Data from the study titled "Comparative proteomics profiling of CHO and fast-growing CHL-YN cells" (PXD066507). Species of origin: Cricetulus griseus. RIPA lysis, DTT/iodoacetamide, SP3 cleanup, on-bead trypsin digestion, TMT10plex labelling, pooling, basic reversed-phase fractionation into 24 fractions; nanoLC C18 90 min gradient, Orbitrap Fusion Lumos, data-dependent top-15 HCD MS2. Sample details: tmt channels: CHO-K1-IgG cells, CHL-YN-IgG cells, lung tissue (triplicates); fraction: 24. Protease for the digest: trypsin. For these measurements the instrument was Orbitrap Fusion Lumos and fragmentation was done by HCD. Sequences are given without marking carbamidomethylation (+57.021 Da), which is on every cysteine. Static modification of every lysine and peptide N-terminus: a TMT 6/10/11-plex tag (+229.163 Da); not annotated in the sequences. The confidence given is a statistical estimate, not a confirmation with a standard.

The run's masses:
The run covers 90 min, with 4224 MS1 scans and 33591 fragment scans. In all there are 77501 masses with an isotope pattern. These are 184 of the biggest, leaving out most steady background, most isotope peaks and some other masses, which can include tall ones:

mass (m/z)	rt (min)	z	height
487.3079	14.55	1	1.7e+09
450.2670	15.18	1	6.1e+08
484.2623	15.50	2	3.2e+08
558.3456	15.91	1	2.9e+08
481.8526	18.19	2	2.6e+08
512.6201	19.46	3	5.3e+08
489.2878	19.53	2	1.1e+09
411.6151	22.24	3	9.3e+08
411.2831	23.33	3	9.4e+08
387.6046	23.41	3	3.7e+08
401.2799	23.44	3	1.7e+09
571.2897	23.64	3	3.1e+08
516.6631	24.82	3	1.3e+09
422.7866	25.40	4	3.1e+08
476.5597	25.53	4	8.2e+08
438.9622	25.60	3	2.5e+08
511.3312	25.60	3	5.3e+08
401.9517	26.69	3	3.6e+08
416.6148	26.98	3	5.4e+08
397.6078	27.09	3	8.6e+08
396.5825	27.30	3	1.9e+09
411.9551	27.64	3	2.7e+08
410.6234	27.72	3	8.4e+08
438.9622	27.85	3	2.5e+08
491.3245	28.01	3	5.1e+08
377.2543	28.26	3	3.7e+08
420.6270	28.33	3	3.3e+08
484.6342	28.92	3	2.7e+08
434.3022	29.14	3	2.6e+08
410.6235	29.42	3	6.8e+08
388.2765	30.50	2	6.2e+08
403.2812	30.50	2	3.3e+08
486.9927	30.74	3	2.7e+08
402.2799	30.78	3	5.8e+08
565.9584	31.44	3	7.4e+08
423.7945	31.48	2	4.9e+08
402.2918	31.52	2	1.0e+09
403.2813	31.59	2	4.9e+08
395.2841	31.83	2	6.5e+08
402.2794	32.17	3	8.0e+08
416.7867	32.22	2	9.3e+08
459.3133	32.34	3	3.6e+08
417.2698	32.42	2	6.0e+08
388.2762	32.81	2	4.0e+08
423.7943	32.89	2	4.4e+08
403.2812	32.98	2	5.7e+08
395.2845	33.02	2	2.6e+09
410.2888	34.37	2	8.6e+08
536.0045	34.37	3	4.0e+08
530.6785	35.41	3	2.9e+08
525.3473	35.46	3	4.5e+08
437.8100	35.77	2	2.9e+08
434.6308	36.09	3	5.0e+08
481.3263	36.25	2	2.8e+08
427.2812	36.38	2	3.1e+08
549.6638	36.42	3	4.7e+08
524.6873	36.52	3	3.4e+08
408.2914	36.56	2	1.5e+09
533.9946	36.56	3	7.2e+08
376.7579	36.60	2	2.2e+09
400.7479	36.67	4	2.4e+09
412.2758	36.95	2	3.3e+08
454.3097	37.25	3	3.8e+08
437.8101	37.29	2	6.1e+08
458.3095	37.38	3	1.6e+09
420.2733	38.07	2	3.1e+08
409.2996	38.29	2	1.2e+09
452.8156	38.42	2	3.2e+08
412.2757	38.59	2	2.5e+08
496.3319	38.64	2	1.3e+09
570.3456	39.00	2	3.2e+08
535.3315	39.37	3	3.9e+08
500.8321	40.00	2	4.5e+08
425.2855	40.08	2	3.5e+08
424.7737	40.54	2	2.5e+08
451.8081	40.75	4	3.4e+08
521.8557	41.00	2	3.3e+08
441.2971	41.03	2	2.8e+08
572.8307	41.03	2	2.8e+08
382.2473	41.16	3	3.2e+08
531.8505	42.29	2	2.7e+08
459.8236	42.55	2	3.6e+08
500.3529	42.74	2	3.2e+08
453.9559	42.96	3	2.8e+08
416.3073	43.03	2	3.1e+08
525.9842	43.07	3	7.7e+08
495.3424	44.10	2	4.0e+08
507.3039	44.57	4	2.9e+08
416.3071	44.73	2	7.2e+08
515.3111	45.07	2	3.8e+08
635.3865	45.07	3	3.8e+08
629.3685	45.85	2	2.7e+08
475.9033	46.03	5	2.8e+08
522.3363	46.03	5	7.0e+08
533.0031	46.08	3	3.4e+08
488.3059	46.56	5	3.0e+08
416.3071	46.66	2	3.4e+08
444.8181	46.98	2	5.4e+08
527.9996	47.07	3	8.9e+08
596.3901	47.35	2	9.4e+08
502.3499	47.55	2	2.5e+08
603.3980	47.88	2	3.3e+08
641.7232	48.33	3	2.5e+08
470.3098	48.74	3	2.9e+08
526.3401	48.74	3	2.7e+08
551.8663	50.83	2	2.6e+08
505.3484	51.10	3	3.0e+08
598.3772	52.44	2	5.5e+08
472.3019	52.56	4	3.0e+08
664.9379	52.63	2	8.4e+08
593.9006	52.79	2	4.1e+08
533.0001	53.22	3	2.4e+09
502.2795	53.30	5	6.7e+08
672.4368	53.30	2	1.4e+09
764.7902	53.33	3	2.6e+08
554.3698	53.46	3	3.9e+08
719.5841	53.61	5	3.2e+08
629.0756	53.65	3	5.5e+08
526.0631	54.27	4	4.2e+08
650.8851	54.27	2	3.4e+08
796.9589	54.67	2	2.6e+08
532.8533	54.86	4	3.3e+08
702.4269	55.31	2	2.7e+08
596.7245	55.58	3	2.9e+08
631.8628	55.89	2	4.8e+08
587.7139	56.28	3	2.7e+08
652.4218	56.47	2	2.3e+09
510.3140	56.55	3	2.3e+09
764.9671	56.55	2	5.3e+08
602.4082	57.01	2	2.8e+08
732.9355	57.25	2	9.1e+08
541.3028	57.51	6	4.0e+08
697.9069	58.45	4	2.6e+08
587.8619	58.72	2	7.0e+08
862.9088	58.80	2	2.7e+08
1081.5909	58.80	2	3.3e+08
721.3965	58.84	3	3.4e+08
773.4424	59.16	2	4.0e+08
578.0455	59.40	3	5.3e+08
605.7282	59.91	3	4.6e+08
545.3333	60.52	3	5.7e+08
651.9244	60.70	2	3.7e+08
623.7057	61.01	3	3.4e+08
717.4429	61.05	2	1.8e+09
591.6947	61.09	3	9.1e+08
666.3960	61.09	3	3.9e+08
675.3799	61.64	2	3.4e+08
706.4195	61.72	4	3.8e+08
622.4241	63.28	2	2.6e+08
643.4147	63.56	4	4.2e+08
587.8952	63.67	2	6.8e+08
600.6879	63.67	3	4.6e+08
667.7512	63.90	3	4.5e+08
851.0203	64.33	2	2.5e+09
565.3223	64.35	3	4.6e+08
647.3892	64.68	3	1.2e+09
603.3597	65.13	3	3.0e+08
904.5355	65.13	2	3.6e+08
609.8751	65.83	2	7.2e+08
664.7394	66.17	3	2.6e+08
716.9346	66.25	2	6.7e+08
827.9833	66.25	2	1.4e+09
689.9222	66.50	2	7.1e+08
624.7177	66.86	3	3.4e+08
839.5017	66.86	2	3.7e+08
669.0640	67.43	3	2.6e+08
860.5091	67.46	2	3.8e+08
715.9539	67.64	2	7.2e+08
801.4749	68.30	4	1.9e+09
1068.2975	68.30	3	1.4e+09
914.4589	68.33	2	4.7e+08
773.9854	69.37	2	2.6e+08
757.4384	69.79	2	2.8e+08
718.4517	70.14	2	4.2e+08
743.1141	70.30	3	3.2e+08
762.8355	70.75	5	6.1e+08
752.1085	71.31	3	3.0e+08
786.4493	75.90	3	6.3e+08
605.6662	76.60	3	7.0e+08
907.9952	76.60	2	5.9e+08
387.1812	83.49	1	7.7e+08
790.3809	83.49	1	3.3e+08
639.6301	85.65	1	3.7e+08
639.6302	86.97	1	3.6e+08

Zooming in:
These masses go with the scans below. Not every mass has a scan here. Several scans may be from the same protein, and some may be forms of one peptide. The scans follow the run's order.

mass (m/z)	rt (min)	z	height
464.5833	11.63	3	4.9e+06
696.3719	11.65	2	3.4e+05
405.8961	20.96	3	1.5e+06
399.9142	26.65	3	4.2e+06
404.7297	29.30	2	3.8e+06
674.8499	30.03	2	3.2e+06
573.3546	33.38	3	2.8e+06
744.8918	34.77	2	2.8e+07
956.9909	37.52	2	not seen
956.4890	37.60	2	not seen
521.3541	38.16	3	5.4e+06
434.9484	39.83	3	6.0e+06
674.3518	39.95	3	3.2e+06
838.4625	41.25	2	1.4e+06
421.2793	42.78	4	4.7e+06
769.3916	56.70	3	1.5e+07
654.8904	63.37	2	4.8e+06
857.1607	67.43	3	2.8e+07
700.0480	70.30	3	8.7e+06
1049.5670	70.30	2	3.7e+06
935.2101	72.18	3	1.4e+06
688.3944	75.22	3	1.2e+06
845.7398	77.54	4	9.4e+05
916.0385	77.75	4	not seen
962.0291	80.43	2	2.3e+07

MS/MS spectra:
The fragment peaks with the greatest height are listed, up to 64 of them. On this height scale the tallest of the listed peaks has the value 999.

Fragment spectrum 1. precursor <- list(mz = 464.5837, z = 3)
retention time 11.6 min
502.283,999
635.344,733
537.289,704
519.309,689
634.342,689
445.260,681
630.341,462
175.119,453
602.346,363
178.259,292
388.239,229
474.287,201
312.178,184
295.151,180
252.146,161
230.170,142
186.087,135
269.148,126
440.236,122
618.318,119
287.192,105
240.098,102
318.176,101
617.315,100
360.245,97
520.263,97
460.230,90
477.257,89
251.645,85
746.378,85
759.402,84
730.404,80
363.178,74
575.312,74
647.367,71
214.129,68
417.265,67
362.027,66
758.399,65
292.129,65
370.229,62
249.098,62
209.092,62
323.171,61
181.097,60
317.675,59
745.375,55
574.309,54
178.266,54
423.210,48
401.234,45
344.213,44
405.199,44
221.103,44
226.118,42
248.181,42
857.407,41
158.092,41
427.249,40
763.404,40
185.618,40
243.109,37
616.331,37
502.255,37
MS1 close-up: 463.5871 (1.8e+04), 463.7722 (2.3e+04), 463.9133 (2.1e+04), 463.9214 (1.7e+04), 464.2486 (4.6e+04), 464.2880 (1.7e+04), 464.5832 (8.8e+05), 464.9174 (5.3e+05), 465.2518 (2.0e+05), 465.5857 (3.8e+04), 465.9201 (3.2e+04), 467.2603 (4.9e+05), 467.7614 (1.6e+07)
Candidate sequences:
- GTGGQQPPQHR - 0.99
Explained peaks:
158.092: y1-NH3
175.119: y1
186.087: int. GQ
226.118: int. QP
230.170: whole tag
243.109: int. GGQ
269.148: y4 2+
287.192: b1
295.151: y2-NH3
312.178: y2
317.675: y5 2+
323.171: int. QPP
360.245: a2
363.178: int. PQH
370.229: b2-H2O
388.239: b2
417.265: a3
423.210: y3-NH3
427.249: b3-H2O
440.236: y3
445.260: b3
460.230: int. PPQH
474.287: a4
502.283: b4
520.263: y4-NH3
537.289: y4
602.346: a5
617.315: y5-NH3
630.341: b5
634.342: y5
730.404: a6
745.375: y6-NH3
758.399: b6

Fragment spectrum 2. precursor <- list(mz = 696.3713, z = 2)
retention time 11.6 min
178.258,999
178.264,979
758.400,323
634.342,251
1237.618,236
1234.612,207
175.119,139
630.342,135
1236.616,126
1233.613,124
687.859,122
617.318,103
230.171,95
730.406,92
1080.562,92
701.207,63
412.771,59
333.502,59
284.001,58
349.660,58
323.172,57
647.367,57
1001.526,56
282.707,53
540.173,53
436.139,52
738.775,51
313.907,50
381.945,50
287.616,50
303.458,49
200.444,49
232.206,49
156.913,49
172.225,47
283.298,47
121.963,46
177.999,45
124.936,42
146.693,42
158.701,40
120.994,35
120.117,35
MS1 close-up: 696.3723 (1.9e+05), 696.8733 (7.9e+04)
The same neutral mass as scan 1, at another charge and at about the same time. Recurring here: scan 1's b5, b6, y1 and y5.
Candidate sequences:
- GTGGQQPPQHR - 0.90
Explained peaks:
175.119: y1
230.171: whole tag
323.172: int. QPP
617.318: y5-NH3
630.342: b5
634.342: y5
687.859: parent-NH3 2+
730.406: a6
758.400: b6
1080.562: b9

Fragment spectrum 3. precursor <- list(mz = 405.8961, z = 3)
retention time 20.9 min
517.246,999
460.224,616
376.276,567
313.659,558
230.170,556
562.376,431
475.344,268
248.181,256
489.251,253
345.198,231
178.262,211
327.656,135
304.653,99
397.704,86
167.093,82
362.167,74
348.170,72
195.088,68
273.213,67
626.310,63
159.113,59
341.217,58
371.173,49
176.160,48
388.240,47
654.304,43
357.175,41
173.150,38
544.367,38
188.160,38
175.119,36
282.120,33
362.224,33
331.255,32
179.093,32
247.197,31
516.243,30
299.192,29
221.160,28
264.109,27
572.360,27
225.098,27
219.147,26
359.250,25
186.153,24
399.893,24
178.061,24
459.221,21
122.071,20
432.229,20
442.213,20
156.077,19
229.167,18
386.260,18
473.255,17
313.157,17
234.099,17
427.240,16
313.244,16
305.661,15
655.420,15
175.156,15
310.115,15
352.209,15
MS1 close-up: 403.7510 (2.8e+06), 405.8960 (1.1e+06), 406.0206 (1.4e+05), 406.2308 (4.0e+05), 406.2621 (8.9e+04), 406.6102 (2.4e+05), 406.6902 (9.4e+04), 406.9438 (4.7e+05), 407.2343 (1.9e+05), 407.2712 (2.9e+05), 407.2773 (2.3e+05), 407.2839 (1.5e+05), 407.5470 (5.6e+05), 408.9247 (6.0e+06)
Candidate sequences:
- N(+0.98)DGHSVK - 0.99
Explained peaks:
167.093: int. GH-CO
195.088: int. GH
225.098: int. HS
230.170: whole tag
264.109: int. GHS-H2O
282.120: int. GHS
310.115: int. DGH
327.656: b4 2+
341.217: y4-H2O 2+
345.198: b1
359.250: y1-NH3
362.167: b5-H2O 2+
371.173: b5 2+
376.276: y1
399.893: parent-H2O 3+
427.240: y6-H2O 2+
432.229: a2
442.213: b2-H2O
460.224: b2
475.344: y2
489.251: a3
517.246: b3
544.367: y3-H2O
562.376: y3
626.310: a4
654.304: b4

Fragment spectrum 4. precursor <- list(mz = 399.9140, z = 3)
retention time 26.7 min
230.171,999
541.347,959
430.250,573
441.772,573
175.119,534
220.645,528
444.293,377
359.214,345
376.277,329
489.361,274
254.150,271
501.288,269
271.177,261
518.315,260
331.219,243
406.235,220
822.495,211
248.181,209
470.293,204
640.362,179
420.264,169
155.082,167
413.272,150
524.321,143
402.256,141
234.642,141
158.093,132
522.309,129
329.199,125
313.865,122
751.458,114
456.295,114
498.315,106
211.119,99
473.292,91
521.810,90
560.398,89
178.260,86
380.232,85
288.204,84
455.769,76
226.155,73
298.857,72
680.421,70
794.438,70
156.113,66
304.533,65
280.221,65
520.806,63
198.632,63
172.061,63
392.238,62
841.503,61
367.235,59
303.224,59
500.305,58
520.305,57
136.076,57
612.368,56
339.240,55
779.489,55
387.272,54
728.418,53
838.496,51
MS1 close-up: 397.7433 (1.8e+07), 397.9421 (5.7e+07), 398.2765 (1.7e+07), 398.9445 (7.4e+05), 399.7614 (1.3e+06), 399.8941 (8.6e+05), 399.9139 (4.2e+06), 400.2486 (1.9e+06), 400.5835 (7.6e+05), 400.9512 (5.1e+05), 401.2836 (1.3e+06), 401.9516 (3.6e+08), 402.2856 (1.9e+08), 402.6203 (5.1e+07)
Candidate sequences:
- EAARPGVLR - 0.99
Explained peaks:
155.082: int. PG
158.093: y1-NH3
175.119: y1
230.171: whole tag
254.150: int. PGV
271.177: y5 2+
288.204: y2
329.199: b4 2+
331.219: a1
359.214: b1
367.235: int. PGVL
387.272: y3
402.256: a2
406.235: b6 2+
420.264: y8 2+
430.250: b2
444.293: y4
455.769: b7 2+
473.292: a3
501.288: b3
524.321: y5-NH3
541.347: y5
640.362: b4-NH3
680.421: y6-NH3
751.458: y7-NH3
794.438: b6-NH3
822.495: y8-NH3

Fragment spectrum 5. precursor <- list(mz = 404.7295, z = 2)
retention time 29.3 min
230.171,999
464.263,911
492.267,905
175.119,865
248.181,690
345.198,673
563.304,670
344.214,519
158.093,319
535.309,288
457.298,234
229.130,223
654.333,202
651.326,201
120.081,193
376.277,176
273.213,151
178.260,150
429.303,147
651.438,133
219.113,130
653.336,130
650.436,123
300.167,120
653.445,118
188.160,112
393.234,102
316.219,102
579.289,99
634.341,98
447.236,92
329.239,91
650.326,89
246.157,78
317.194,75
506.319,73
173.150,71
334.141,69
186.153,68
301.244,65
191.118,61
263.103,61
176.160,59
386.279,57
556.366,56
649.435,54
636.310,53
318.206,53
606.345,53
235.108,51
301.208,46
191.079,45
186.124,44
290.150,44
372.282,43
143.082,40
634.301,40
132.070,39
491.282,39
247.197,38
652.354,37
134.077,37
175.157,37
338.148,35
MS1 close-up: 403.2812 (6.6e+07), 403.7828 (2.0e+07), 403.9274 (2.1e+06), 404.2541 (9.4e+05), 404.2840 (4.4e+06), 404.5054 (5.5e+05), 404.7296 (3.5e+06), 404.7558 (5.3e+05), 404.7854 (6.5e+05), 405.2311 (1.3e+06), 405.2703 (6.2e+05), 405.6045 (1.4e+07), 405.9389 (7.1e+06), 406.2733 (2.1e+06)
Candidate sequences: not identified

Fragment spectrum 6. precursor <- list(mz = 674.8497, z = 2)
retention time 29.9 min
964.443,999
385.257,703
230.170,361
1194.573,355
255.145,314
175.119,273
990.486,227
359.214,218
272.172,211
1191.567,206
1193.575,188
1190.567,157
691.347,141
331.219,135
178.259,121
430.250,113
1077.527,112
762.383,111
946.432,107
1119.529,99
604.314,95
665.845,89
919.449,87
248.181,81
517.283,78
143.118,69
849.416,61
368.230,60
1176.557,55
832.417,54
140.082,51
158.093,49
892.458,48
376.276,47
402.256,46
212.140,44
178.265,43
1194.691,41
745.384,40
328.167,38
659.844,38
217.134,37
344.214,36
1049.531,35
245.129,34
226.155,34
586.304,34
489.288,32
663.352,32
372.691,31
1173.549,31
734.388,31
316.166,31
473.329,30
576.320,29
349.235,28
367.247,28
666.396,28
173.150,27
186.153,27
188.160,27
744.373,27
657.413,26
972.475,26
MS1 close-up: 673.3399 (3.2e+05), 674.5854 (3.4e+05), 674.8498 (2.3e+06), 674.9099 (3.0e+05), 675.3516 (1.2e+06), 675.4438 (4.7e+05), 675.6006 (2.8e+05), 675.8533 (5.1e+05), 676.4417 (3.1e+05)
Candidate sequences:
- EASSSASDLPR - 0.99
Explained peaks:
158.093: y1-NH3
175.119: y1
230.170: whole tag
255.145: y2-NH3
272.172: y2
331.219: a1
359.214: b1
367.247: y3-H2O
368.230: y3-NH3
385.257: y3
402.256: a2
430.250: b2
489.288: a3
517.283: b3
576.320: a4
586.304: b4-H2O
604.314: b4
663.352: a5
665.845: parent-H2O 2+
691.347: b5
734.388: a6
744.373: b6-H2O
745.384: y7
762.383: b6
832.417: y8
849.416: b7
919.449: y9
946.432: b8-H2O
964.443: b8
972.475: y10-H2O
990.486: y10
1049.531: a9
1077.527: b9

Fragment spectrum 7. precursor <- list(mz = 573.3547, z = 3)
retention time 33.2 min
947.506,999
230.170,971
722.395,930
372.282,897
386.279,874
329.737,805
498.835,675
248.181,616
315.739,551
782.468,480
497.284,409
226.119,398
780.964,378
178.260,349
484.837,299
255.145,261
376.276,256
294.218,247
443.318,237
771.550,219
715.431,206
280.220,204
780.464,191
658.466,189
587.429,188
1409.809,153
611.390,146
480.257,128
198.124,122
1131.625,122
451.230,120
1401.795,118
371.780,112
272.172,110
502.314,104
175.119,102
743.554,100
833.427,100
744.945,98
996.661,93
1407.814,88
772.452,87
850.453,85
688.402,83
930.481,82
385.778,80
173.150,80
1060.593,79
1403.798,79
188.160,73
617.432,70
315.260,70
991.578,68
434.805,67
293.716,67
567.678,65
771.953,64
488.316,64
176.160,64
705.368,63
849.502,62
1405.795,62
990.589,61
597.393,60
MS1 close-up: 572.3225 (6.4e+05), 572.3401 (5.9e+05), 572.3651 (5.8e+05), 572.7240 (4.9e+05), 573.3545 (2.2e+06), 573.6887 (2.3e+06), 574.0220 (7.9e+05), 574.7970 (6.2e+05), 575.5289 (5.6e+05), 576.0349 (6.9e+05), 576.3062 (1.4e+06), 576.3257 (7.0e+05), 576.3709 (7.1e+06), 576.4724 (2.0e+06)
Candidate sequences:
- KALPQPQPQPR - 0.99
Explained peaks:
175.119: y1
198.124: int. PQ-CO
226.119: int. PQ
230.170: whole tag
255.145: y2-NH3
272.172: y2
294.218: b1 2+
329.737: b2 2+
386.279: b3 2+
434.805: b4 2+
451.230: int. PQPQ
480.257: y4-NH3
497.284: y4
498.835: b5 2+
567.678: parent-NH3 3+
587.429: b1
611.390: b7 2+
658.466: b2
705.368: y6-NH3
715.431: b9-NH3 2+
722.395: y6
743.554: a3
771.550: b3
833.427: y7-NH3
850.453: y7
930.481: y8-NH3
947.506: y8
996.661: b5
1060.593: y9
1131.625: y10

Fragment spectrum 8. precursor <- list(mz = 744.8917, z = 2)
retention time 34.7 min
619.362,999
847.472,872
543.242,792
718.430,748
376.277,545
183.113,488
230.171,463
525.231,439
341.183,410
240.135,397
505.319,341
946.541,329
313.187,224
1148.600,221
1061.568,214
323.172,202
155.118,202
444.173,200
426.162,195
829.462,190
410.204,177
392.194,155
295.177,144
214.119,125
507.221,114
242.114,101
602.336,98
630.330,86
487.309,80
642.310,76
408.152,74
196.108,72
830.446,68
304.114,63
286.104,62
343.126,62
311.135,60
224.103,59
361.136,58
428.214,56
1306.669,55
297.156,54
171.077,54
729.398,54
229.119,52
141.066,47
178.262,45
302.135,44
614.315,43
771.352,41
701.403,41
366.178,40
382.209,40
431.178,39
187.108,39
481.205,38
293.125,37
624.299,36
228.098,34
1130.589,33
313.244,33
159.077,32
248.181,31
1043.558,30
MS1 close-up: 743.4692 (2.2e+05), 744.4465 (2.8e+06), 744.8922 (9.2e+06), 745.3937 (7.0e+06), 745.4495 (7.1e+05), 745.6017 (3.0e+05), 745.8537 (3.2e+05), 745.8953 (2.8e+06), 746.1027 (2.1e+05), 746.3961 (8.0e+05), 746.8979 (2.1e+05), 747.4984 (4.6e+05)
Candidate sequences: unknown

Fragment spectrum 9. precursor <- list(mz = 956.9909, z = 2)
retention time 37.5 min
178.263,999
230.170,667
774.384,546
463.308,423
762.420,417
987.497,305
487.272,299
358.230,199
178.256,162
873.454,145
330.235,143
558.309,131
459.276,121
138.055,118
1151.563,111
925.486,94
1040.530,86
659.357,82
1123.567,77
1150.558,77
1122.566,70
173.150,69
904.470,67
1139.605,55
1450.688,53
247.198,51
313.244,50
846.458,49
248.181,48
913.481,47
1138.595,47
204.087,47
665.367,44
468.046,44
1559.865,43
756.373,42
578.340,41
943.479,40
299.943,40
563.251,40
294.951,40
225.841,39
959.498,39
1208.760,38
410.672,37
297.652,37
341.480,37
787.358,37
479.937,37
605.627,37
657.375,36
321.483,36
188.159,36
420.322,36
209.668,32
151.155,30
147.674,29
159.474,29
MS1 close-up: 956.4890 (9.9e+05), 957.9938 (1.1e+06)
Candidate sequences:
- QEATDVNYPSDKS at M+1 - 0.99
Explained peaks:
230.170: whole tag
330.235: a1
358.230: b1
459.276: a2
463.308: y2
487.272: b2
558.309: b3
578.340: y3
657.375: int. PSDK
659.357: b4
665.367: y4
756.373: b5-H2O
762.420: y5
774.384: b5
873.454: b6
925.486: y6
959.498: a7
987.497: b7
1122.566: a8
1123.567: a8 13C
1138.595: y8
1139.605: y8 13C
1150.558: b8
1151.563: b8 13C

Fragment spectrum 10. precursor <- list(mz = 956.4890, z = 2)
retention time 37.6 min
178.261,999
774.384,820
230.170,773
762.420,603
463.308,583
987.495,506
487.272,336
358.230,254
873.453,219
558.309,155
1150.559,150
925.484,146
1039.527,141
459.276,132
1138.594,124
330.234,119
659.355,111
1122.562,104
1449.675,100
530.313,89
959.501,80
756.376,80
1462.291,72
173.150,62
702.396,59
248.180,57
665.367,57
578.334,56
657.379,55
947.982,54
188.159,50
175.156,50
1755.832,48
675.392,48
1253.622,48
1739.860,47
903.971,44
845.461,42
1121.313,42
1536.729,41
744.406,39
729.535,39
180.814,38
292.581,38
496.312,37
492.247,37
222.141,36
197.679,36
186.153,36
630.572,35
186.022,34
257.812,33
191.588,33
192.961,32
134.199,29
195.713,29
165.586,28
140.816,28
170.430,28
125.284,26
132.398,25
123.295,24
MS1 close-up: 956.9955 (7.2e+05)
Candidate sequences:
- QEATDVNYPSDKS - 0.99
Explained peaks:
230.170: whole tag
330.234: a1
358.230: b1
459.276: a2
463.308: y2
487.272: b2
530.313: a3
558.309: b3
578.334: y3
657.379: int. PSDK
659.355: b4
665.367: y4
744.406: y5-H2O
756.376: b5-H2O
762.420: y5
774.384: b5
845.461: a6
873.453: b6
903.971: b12 2+
925.484: y6
947.982: parent-NH3 2+
959.501: a7
987.495: b7
1039.527: y7
1122.562: a8
1138.594: y8
1150.559: b8
1253.622: y9
1449.675: b11
1536.729: y12-H2O

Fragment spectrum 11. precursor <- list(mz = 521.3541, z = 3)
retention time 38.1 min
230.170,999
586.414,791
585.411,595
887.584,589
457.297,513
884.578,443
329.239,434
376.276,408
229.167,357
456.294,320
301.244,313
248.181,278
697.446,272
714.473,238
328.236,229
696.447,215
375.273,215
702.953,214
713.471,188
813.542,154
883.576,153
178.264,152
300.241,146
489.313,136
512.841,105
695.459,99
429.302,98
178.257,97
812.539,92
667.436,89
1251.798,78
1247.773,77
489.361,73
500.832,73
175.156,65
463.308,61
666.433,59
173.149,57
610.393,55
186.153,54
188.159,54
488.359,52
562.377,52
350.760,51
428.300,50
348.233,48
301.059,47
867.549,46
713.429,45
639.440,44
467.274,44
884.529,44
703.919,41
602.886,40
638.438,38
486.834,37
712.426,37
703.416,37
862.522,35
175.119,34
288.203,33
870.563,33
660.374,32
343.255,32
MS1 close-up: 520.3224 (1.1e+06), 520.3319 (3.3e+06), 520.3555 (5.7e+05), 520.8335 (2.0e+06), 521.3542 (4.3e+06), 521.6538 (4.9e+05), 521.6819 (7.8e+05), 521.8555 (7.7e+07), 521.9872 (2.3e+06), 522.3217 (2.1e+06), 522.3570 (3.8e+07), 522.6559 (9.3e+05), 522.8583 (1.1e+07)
Candidate sequences: none found

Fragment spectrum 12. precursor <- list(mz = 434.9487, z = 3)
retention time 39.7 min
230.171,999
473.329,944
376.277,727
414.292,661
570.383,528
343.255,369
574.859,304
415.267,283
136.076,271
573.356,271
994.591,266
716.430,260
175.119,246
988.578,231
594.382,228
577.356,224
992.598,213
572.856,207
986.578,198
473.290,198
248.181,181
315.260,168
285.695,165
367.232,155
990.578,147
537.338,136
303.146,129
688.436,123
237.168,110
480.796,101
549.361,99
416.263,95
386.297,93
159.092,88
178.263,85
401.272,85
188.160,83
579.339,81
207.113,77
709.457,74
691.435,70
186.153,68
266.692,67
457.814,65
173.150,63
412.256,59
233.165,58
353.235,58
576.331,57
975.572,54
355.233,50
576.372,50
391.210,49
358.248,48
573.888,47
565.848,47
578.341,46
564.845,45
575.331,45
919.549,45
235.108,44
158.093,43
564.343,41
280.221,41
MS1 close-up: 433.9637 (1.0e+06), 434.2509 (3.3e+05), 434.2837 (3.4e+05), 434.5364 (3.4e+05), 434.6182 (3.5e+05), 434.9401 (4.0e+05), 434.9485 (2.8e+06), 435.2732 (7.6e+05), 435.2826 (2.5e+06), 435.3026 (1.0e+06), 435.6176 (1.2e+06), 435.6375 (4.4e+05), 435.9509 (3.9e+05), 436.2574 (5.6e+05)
Candidate sequences:
- LAYRPPK - 0.99
Explained peaks:
136.076: immonium Y
207.113: int. AY-CO
230.171: whole tag
235.108: int. AY
237.168: y2 2+
285.695: y3 2+
315.260: a1
343.255: b1
355.233: y4-NH3 2+
367.232: b4 2+
376.277: y1
386.297: a2
391.210: int. AYR
414.292: b2
473.329: y2
480.796: y6 2+
549.361: a3
570.383: y3
577.356: b3
709.457: y4-NH3
716.430: b4-NH3

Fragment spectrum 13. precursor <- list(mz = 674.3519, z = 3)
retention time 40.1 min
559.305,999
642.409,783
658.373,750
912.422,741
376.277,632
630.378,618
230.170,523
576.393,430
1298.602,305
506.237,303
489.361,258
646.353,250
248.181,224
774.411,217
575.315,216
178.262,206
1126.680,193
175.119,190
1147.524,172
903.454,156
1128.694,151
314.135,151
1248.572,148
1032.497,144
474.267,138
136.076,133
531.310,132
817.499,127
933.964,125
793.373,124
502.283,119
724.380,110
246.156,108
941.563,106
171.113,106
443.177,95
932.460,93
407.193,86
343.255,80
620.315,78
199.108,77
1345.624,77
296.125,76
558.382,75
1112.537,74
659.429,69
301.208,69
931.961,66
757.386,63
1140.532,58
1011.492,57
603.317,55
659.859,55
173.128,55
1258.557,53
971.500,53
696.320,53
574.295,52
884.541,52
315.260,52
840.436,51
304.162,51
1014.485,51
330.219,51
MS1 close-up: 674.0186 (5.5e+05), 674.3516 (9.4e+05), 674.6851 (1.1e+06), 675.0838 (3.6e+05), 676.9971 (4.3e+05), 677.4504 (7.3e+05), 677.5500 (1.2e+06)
Candidate sequences:
- DMNEKELEAQEAR - 0.90
Explained peaks:
175.119: y1
230.170: whole tag
246.156: y2
574.295: y5
603.317: b6 2+
659.859: b7 2+
724.380: b8 2+

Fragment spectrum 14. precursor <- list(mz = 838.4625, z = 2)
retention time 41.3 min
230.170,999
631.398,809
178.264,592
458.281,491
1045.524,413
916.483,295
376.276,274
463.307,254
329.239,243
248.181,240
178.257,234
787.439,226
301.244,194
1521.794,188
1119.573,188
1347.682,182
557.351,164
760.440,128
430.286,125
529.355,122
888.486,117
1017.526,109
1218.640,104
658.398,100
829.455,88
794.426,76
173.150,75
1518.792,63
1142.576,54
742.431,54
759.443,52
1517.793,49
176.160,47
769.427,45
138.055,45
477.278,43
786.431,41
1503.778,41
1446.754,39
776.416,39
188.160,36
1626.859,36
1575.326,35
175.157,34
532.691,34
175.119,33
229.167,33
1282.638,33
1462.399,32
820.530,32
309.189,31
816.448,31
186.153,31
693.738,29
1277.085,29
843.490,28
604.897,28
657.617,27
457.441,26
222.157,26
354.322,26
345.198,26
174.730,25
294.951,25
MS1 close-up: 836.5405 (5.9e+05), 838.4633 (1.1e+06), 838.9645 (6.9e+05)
Candidate sequences:
- VEVTEEEPASK - 0.99
Explained peaks:
230.170: whole tag
301.244: a1
329.239: b1
376.276: y1
430.286: a2
458.281: b2
463.307: y2
529.355: a3
557.351: b3
631.398: y4
658.398: b4
742.431: y5-H2O
759.443: a5
760.440: y5
769.427: b5-H2O
787.439: b5
829.455: parent-H2O 2+
888.486: a6
916.483: b6
1017.526: a7
1045.524: b7
1119.573: y8
1142.576: b8
1218.640: y9
1282.638: b10-H2O
1347.682: y10

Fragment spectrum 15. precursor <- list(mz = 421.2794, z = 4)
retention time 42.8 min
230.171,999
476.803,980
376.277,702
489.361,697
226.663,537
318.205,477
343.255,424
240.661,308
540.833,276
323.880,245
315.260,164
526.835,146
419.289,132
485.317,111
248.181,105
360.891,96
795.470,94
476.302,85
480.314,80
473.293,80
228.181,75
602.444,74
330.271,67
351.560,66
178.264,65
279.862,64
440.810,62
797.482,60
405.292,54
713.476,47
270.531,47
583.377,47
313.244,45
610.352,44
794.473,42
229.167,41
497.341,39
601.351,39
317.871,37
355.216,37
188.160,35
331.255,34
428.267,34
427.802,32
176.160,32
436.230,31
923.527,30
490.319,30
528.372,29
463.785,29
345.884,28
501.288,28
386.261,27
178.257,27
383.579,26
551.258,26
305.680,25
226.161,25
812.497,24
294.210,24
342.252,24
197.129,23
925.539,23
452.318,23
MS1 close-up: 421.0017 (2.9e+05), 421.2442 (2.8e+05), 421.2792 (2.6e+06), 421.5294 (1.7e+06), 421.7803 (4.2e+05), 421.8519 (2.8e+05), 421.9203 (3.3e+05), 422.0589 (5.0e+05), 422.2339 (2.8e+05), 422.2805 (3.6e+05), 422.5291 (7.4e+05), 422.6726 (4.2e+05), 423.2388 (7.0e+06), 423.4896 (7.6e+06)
Candidate sequences:
- LHKDQILK - 0.99
Explained peaks:
230.171: whole tag
240.661: b2 2+
279.862: b3 3+
315.260: a1
318.205: b4 3+
343.255: b1
360.891: b5 3+
376.277: y1
419.289: b3 2+
452.318: a2
473.293: int. KD
476.803: b4 2+
480.314: b2
489.361: y2
540.833: b5 2+
601.351: int. KDQ
602.444: y3
610.352: int. HKD
713.476: y4-NH3

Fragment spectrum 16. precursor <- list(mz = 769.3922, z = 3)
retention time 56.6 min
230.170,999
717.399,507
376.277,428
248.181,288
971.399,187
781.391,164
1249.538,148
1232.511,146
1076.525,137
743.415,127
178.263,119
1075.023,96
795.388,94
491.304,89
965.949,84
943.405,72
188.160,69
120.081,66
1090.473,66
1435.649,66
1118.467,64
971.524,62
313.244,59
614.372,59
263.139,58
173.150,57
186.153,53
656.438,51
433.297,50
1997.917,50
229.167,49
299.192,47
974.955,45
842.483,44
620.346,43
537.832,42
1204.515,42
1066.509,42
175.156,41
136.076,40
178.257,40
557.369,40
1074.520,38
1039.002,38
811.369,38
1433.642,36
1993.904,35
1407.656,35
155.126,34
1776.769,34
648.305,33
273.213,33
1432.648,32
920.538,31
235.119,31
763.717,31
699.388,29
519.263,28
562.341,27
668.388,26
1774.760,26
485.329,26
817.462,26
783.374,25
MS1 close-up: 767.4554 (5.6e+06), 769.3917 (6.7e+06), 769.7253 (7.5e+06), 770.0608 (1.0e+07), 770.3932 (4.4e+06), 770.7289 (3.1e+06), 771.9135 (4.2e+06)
Candidate sequences:
- ALAEEVEFQDGPNDEGK - 0.99
Explained peaks:
120.081: immonium F
230.170: whole tag
273.213: a1
376.277: y1
433.297: y2
485.329: b3
562.341: y3
614.372: b4
743.415: b5
763.717: parent-NH3 3+
842.483: b6
971.524: b7

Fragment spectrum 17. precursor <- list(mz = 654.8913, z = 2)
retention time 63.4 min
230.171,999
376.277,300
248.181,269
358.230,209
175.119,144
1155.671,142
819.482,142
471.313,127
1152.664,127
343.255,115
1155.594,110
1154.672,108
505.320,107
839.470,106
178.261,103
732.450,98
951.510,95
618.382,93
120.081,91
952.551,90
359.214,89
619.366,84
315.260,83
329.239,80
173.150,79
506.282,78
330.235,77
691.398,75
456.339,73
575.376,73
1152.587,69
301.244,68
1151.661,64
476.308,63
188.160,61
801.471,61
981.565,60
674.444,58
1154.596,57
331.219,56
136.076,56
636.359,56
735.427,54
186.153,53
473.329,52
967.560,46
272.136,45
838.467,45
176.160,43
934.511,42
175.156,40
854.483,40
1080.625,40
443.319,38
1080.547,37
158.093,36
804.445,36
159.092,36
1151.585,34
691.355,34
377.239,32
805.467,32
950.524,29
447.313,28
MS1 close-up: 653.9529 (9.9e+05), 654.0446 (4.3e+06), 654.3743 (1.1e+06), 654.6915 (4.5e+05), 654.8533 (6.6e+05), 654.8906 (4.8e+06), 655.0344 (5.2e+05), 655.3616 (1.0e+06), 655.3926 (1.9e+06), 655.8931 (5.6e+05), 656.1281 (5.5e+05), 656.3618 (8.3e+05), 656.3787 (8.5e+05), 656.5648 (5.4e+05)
Candidate sequences: not identified

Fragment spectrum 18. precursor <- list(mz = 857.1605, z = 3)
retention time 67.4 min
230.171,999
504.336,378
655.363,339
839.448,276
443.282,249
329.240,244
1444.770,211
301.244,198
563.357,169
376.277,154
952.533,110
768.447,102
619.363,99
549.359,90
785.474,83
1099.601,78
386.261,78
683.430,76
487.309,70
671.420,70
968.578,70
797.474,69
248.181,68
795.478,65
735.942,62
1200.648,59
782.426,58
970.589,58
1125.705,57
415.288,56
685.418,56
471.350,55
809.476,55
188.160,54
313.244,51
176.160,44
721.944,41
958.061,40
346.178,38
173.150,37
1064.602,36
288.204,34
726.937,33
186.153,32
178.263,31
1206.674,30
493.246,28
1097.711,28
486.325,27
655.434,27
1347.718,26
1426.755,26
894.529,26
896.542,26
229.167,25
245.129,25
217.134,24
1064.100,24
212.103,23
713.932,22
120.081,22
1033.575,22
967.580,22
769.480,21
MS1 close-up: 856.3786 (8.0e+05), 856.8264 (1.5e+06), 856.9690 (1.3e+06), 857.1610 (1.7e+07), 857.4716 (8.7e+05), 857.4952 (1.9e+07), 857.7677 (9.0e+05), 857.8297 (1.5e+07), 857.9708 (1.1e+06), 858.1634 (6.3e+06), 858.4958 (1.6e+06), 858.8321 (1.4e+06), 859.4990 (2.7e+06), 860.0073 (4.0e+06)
Candidate sequences:
- VNPDLKPFTFIGYDQK - 0.99
Explained peaks:
120.081: immonium F
212.103: int. NP
217.134: int. PF-CO
230.171: whole tag
245.129: int. PF
301.244: a1
329.240: b1
346.178: int. PFT
376.277: y1
415.288: a2
443.282: b2
471.350: int. LK
486.325: y2-H2O
487.309: y2-NH3
493.246: int. PFTF
504.336: y2
563.357: b6 2+
619.363: y3
655.363: b4
683.430: int. PDLK
685.418: b8 2+
726.937: b9-H2O 2+
735.942: b9 2+
768.447: b5
782.426: y4
809.476: b10 2+
839.448: y5
894.529: b12 2+
952.533: y6
958.061: y12 2+
1033.575: b14 2+
1064.100: y14 2+
1064.602: y14 2+ 13C
1097.711: a6
1099.601: y7
1125.705: b6
1200.648: y8
1347.718: y9
1426.755: y10-H2O
1444.770: y10

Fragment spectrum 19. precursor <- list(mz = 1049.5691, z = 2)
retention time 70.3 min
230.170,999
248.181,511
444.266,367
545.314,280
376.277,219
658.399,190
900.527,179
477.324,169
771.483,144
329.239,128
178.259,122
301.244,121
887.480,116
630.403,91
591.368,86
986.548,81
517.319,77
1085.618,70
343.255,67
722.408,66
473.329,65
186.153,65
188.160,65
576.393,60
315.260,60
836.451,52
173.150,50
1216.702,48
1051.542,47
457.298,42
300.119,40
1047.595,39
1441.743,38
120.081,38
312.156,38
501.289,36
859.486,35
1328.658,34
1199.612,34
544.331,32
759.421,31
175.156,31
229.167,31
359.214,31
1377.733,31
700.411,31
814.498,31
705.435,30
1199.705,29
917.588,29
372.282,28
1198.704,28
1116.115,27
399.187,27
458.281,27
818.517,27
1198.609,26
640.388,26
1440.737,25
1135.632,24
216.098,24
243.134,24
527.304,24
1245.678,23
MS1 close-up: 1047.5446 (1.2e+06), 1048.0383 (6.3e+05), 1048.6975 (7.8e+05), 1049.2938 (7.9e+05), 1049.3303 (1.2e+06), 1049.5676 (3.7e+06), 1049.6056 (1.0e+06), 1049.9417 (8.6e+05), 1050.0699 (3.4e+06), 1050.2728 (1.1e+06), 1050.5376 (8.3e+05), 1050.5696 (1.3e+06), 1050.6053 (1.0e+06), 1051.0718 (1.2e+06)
Candidate sequences:
- VDTILEFSQNMNTK - 0.99
Explained peaks:
120.081: immonium F
216.098: int. SQ
230.170: whole tag
243.134: int. LE
301.244: a1
329.239: b1
376.277: y1
444.266: b2
477.324: y2
517.319: a3
527.304: b3-H2O
545.314: b3
591.368: y3
630.403: a4
640.388: b4-H2O
658.399: b4
722.408: y4
771.483: b5
836.451: y5
900.527: b6
1047.595: b7
1051.542: y7
1198.609: y8
1199.612: y8 13C
1440.737: y10
1441.743: y10 13C

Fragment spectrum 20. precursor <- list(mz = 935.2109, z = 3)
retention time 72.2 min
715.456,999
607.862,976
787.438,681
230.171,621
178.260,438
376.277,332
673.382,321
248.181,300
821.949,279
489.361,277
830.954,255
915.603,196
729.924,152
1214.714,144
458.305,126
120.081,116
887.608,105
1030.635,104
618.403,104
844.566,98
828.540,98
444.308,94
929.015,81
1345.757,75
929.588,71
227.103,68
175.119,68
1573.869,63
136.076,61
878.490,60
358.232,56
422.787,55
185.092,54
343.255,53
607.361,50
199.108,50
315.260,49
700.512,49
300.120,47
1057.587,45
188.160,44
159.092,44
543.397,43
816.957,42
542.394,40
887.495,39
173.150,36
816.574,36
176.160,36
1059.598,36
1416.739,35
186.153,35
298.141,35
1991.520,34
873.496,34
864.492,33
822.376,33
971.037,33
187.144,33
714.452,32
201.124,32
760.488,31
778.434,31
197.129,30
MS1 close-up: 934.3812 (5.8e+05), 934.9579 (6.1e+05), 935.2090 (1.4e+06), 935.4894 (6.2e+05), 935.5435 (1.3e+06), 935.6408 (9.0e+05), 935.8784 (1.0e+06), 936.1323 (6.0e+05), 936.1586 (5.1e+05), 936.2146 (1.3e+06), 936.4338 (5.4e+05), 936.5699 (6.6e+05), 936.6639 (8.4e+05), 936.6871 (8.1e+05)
Candidate sequences:
- LKGSAPSDMLDSLTTIPELK - 0.99
Explained peaks:
185.092: int. PS
199.108: int. PE-CO
201.124: int. SL
227.103: int. PE
230.171: whole tag
300.120: int. PSD
315.260: a1
343.255: b1
358.232: y4 2+
376.277: y1
422.787: b4 2+
458.305: b5 2+
489.361: y2
607.361: y9-NH3 2+
607.862: b8 2+
618.403: y3
673.382: b9 2+
700.512: b2
715.456: y4
729.924: b10 2+
778.434: b11-H2O 2+
787.438: b11 2+
816.574: a4
821.949: b12-H2O 2+
828.540: y5
830.954: b12 2+
844.566: b4
878.490: b13-H2O 2+
887.495: b13 2+
887.608: a5
915.603: b5
929.015: b14-H2O 2+
929.588: y6
1030.635: y7
1214.714: b8
1345.757: b9
1573.869: b11

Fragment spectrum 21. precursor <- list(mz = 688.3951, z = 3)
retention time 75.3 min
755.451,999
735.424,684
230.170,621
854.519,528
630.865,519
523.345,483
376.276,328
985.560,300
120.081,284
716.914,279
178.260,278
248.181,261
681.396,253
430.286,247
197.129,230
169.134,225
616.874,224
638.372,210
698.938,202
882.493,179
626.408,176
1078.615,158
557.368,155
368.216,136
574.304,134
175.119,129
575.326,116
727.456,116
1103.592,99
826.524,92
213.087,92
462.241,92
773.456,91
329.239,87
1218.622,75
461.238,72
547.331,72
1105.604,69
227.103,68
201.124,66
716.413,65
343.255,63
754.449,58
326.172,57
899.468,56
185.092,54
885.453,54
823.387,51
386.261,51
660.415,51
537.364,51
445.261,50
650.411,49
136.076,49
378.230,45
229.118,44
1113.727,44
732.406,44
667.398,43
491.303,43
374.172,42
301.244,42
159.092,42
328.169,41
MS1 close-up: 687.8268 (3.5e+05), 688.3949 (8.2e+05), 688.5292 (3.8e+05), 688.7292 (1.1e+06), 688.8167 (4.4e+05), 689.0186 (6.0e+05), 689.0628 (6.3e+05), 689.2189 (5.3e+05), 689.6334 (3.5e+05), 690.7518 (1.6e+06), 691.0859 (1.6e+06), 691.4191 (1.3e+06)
Candidate sequences:
- VTPVEVMPVFPDFK - 0.99
Explained peaks:
120.081: immonium F
169.134: int. PV-CO
185.092: int. PD-CO
197.129: int. PV
201.124: int. VE-CO
213.087: int. PD
229.118: int. VE
230.170: whole tag
301.244: a1
326.172: int. PVE
328.169: int. VMP
329.239: b1
368.216: y4 2+
376.276: y1
430.286: b2
523.345: y2
626.408: b4
638.372: y3
727.456: a5
735.424: y4
755.451: b5
826.524: a6
854.519: b6
882.493: y5
985.560: b7
1078.615: y7

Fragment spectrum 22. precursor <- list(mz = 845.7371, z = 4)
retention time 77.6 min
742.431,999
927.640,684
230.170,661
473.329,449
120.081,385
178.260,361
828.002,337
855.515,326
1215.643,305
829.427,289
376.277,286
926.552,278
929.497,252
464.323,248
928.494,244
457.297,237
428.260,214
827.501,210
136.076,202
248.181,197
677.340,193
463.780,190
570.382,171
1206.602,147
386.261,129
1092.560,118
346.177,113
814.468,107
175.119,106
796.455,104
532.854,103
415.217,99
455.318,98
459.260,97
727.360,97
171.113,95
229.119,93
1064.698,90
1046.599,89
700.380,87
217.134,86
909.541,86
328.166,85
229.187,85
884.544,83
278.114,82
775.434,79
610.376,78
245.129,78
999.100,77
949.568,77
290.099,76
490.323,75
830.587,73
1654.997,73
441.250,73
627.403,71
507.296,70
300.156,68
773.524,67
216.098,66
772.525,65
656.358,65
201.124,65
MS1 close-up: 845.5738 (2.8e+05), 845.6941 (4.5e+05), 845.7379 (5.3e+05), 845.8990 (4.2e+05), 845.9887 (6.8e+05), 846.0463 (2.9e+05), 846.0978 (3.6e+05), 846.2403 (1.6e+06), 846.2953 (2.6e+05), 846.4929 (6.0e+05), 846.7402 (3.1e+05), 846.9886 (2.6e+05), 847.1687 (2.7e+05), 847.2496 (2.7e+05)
Candidate sequences:
- GGLLGDLASSDVAVELPFTLMHPKPK - 0.99
Explained peaks:
120.081: immonium F
171.113: int. GL
201.124: int. DL-CO
217.134: int. PF-CO
229.119: int. DL
230.170: whole tag
245.129: int. PF
290.099: int. SSD
300.156: int. DLA
328.166: int. PFT-H2O
346.177: int. PFT
376.277: y1
455.318: y2-H2O
457.297: b3
459.260: int. LPFT
464.323: y4 2+
473.329: y2
532.854: y5 2+
570.382: b4
627.403: b5
727.360: int. PFTLMH
742.431: b6
827.501: y10 2+
828.002: y10 2+ 13C
830.587: y3
855.515: b7
926.552: b8
927.640: y4
1064.698: y5
1215.643: b11

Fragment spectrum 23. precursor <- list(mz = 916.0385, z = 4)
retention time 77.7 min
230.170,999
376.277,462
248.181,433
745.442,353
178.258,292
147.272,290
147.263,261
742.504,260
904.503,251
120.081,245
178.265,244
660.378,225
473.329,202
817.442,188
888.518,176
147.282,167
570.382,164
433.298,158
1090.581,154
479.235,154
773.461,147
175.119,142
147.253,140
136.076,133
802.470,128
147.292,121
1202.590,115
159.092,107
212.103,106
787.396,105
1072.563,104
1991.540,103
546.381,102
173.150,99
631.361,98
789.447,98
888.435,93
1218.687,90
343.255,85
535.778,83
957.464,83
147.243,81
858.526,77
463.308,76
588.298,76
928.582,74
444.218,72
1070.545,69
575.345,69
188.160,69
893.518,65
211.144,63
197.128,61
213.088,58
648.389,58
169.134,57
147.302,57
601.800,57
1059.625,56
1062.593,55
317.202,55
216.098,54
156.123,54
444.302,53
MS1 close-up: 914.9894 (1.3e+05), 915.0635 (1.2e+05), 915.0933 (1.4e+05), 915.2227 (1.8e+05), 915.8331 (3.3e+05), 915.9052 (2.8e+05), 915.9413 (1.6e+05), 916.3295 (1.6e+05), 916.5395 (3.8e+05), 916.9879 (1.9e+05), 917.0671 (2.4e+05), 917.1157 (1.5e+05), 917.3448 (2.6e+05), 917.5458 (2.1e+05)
Candidate sequences: unassigned

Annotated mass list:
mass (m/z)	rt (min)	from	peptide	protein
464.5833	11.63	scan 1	GTGGQQPPQHR	Neurabin-2 isoform X2 (A0A9J7JX30)
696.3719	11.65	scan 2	GTGGQQPPQHR	Neurabin-2 isoform X2 (A0A9J7JX30)
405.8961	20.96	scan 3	N(+0.98)DGHSVK	Ca4
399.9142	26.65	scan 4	EAARPGVLR	2-aminoethanethiol dioxygenase (A0A8C2LD26)
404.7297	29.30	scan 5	unassigned	-
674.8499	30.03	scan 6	EASSSASDLPR	2-aminoethanethiol dioxygenase (A0A8C2LD26)
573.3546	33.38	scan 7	KALPQPQPQPR	2-aminoethanethiol dioxygenase (A0A8C2LD26)
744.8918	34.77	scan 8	unassigned	-
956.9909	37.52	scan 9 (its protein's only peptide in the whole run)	QEATDVNYPSDKS at M+1	Sirt1 (rests on one peptide)
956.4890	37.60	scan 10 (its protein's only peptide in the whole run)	QEATDVNYPSDKS	Sirt1 (rests on one peptide)
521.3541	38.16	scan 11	unassigned	-
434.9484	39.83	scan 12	LAYRPPK	Cytochrome c1, heme protein, mitochondrial (A0A8C2M4Y2)
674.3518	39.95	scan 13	DMNEKELEAQEAR	RNA polymerase II-associated factor 1 homolog (G3HJD2)
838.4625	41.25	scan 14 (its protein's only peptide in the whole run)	VEVTEEEPASK	Surf6 (rests on one peptide)
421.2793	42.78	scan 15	LHKDQILK	Ca4
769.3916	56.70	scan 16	ALAEEVEFQDGPNDEGK	Cytochrome c1, heme protein, mitochondrial (A0A8C2M4Y2)
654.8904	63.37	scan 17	unassigned	-
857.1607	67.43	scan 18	VNPDLKPFTFIGYDQK	Ca4
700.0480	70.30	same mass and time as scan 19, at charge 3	VDTILEFSQNMNTK	Xpo1
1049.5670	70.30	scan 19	VDTILEFSQNMNTK	Xpo1
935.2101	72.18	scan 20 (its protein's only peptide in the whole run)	LKGSAPSDMLDSLTTIPELK	Fermt3 (rests on one peptide)
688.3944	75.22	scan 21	VTPVEVMPVFPDFK	RNA polymerase II-associated factor 1 homolog (G3HJD2)
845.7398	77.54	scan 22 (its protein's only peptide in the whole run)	GGLLGDLASSDVAVELPFTLMHPKPK	Arrb1 (rests on one peptide)
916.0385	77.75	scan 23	unassigned	-
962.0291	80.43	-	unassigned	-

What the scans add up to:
- Scans 3, 15 and 18: 3 peptides of Carbonic anhydrase (Ca4, A0A9J7H322). These scans cover residues 164-179, 186-192 and 341-348 of its 409 residues.
- Scans 4, 6 and 7: 3 peptides of 2-aminoethanethiol dioxygenase (A0A8C2LD26). These scans cover residues 60-70, 151-159 and 221-231 of its 258 residues.
- Scans 12 and 16: 2 peptides of Cytochrome c1, heme protein, mitochondrial (LOC100766032, A0A8C2M4Y2). These scans cover residues 147-163 and 319-325 of its 325 residues.
- Scans 13 and 21: 2 peptides of RNA polymerase II-associated factor 1 homolog (I79_010774, G3HJD2). These scans cover residues 203-216 and 359-371 of its 537 residues.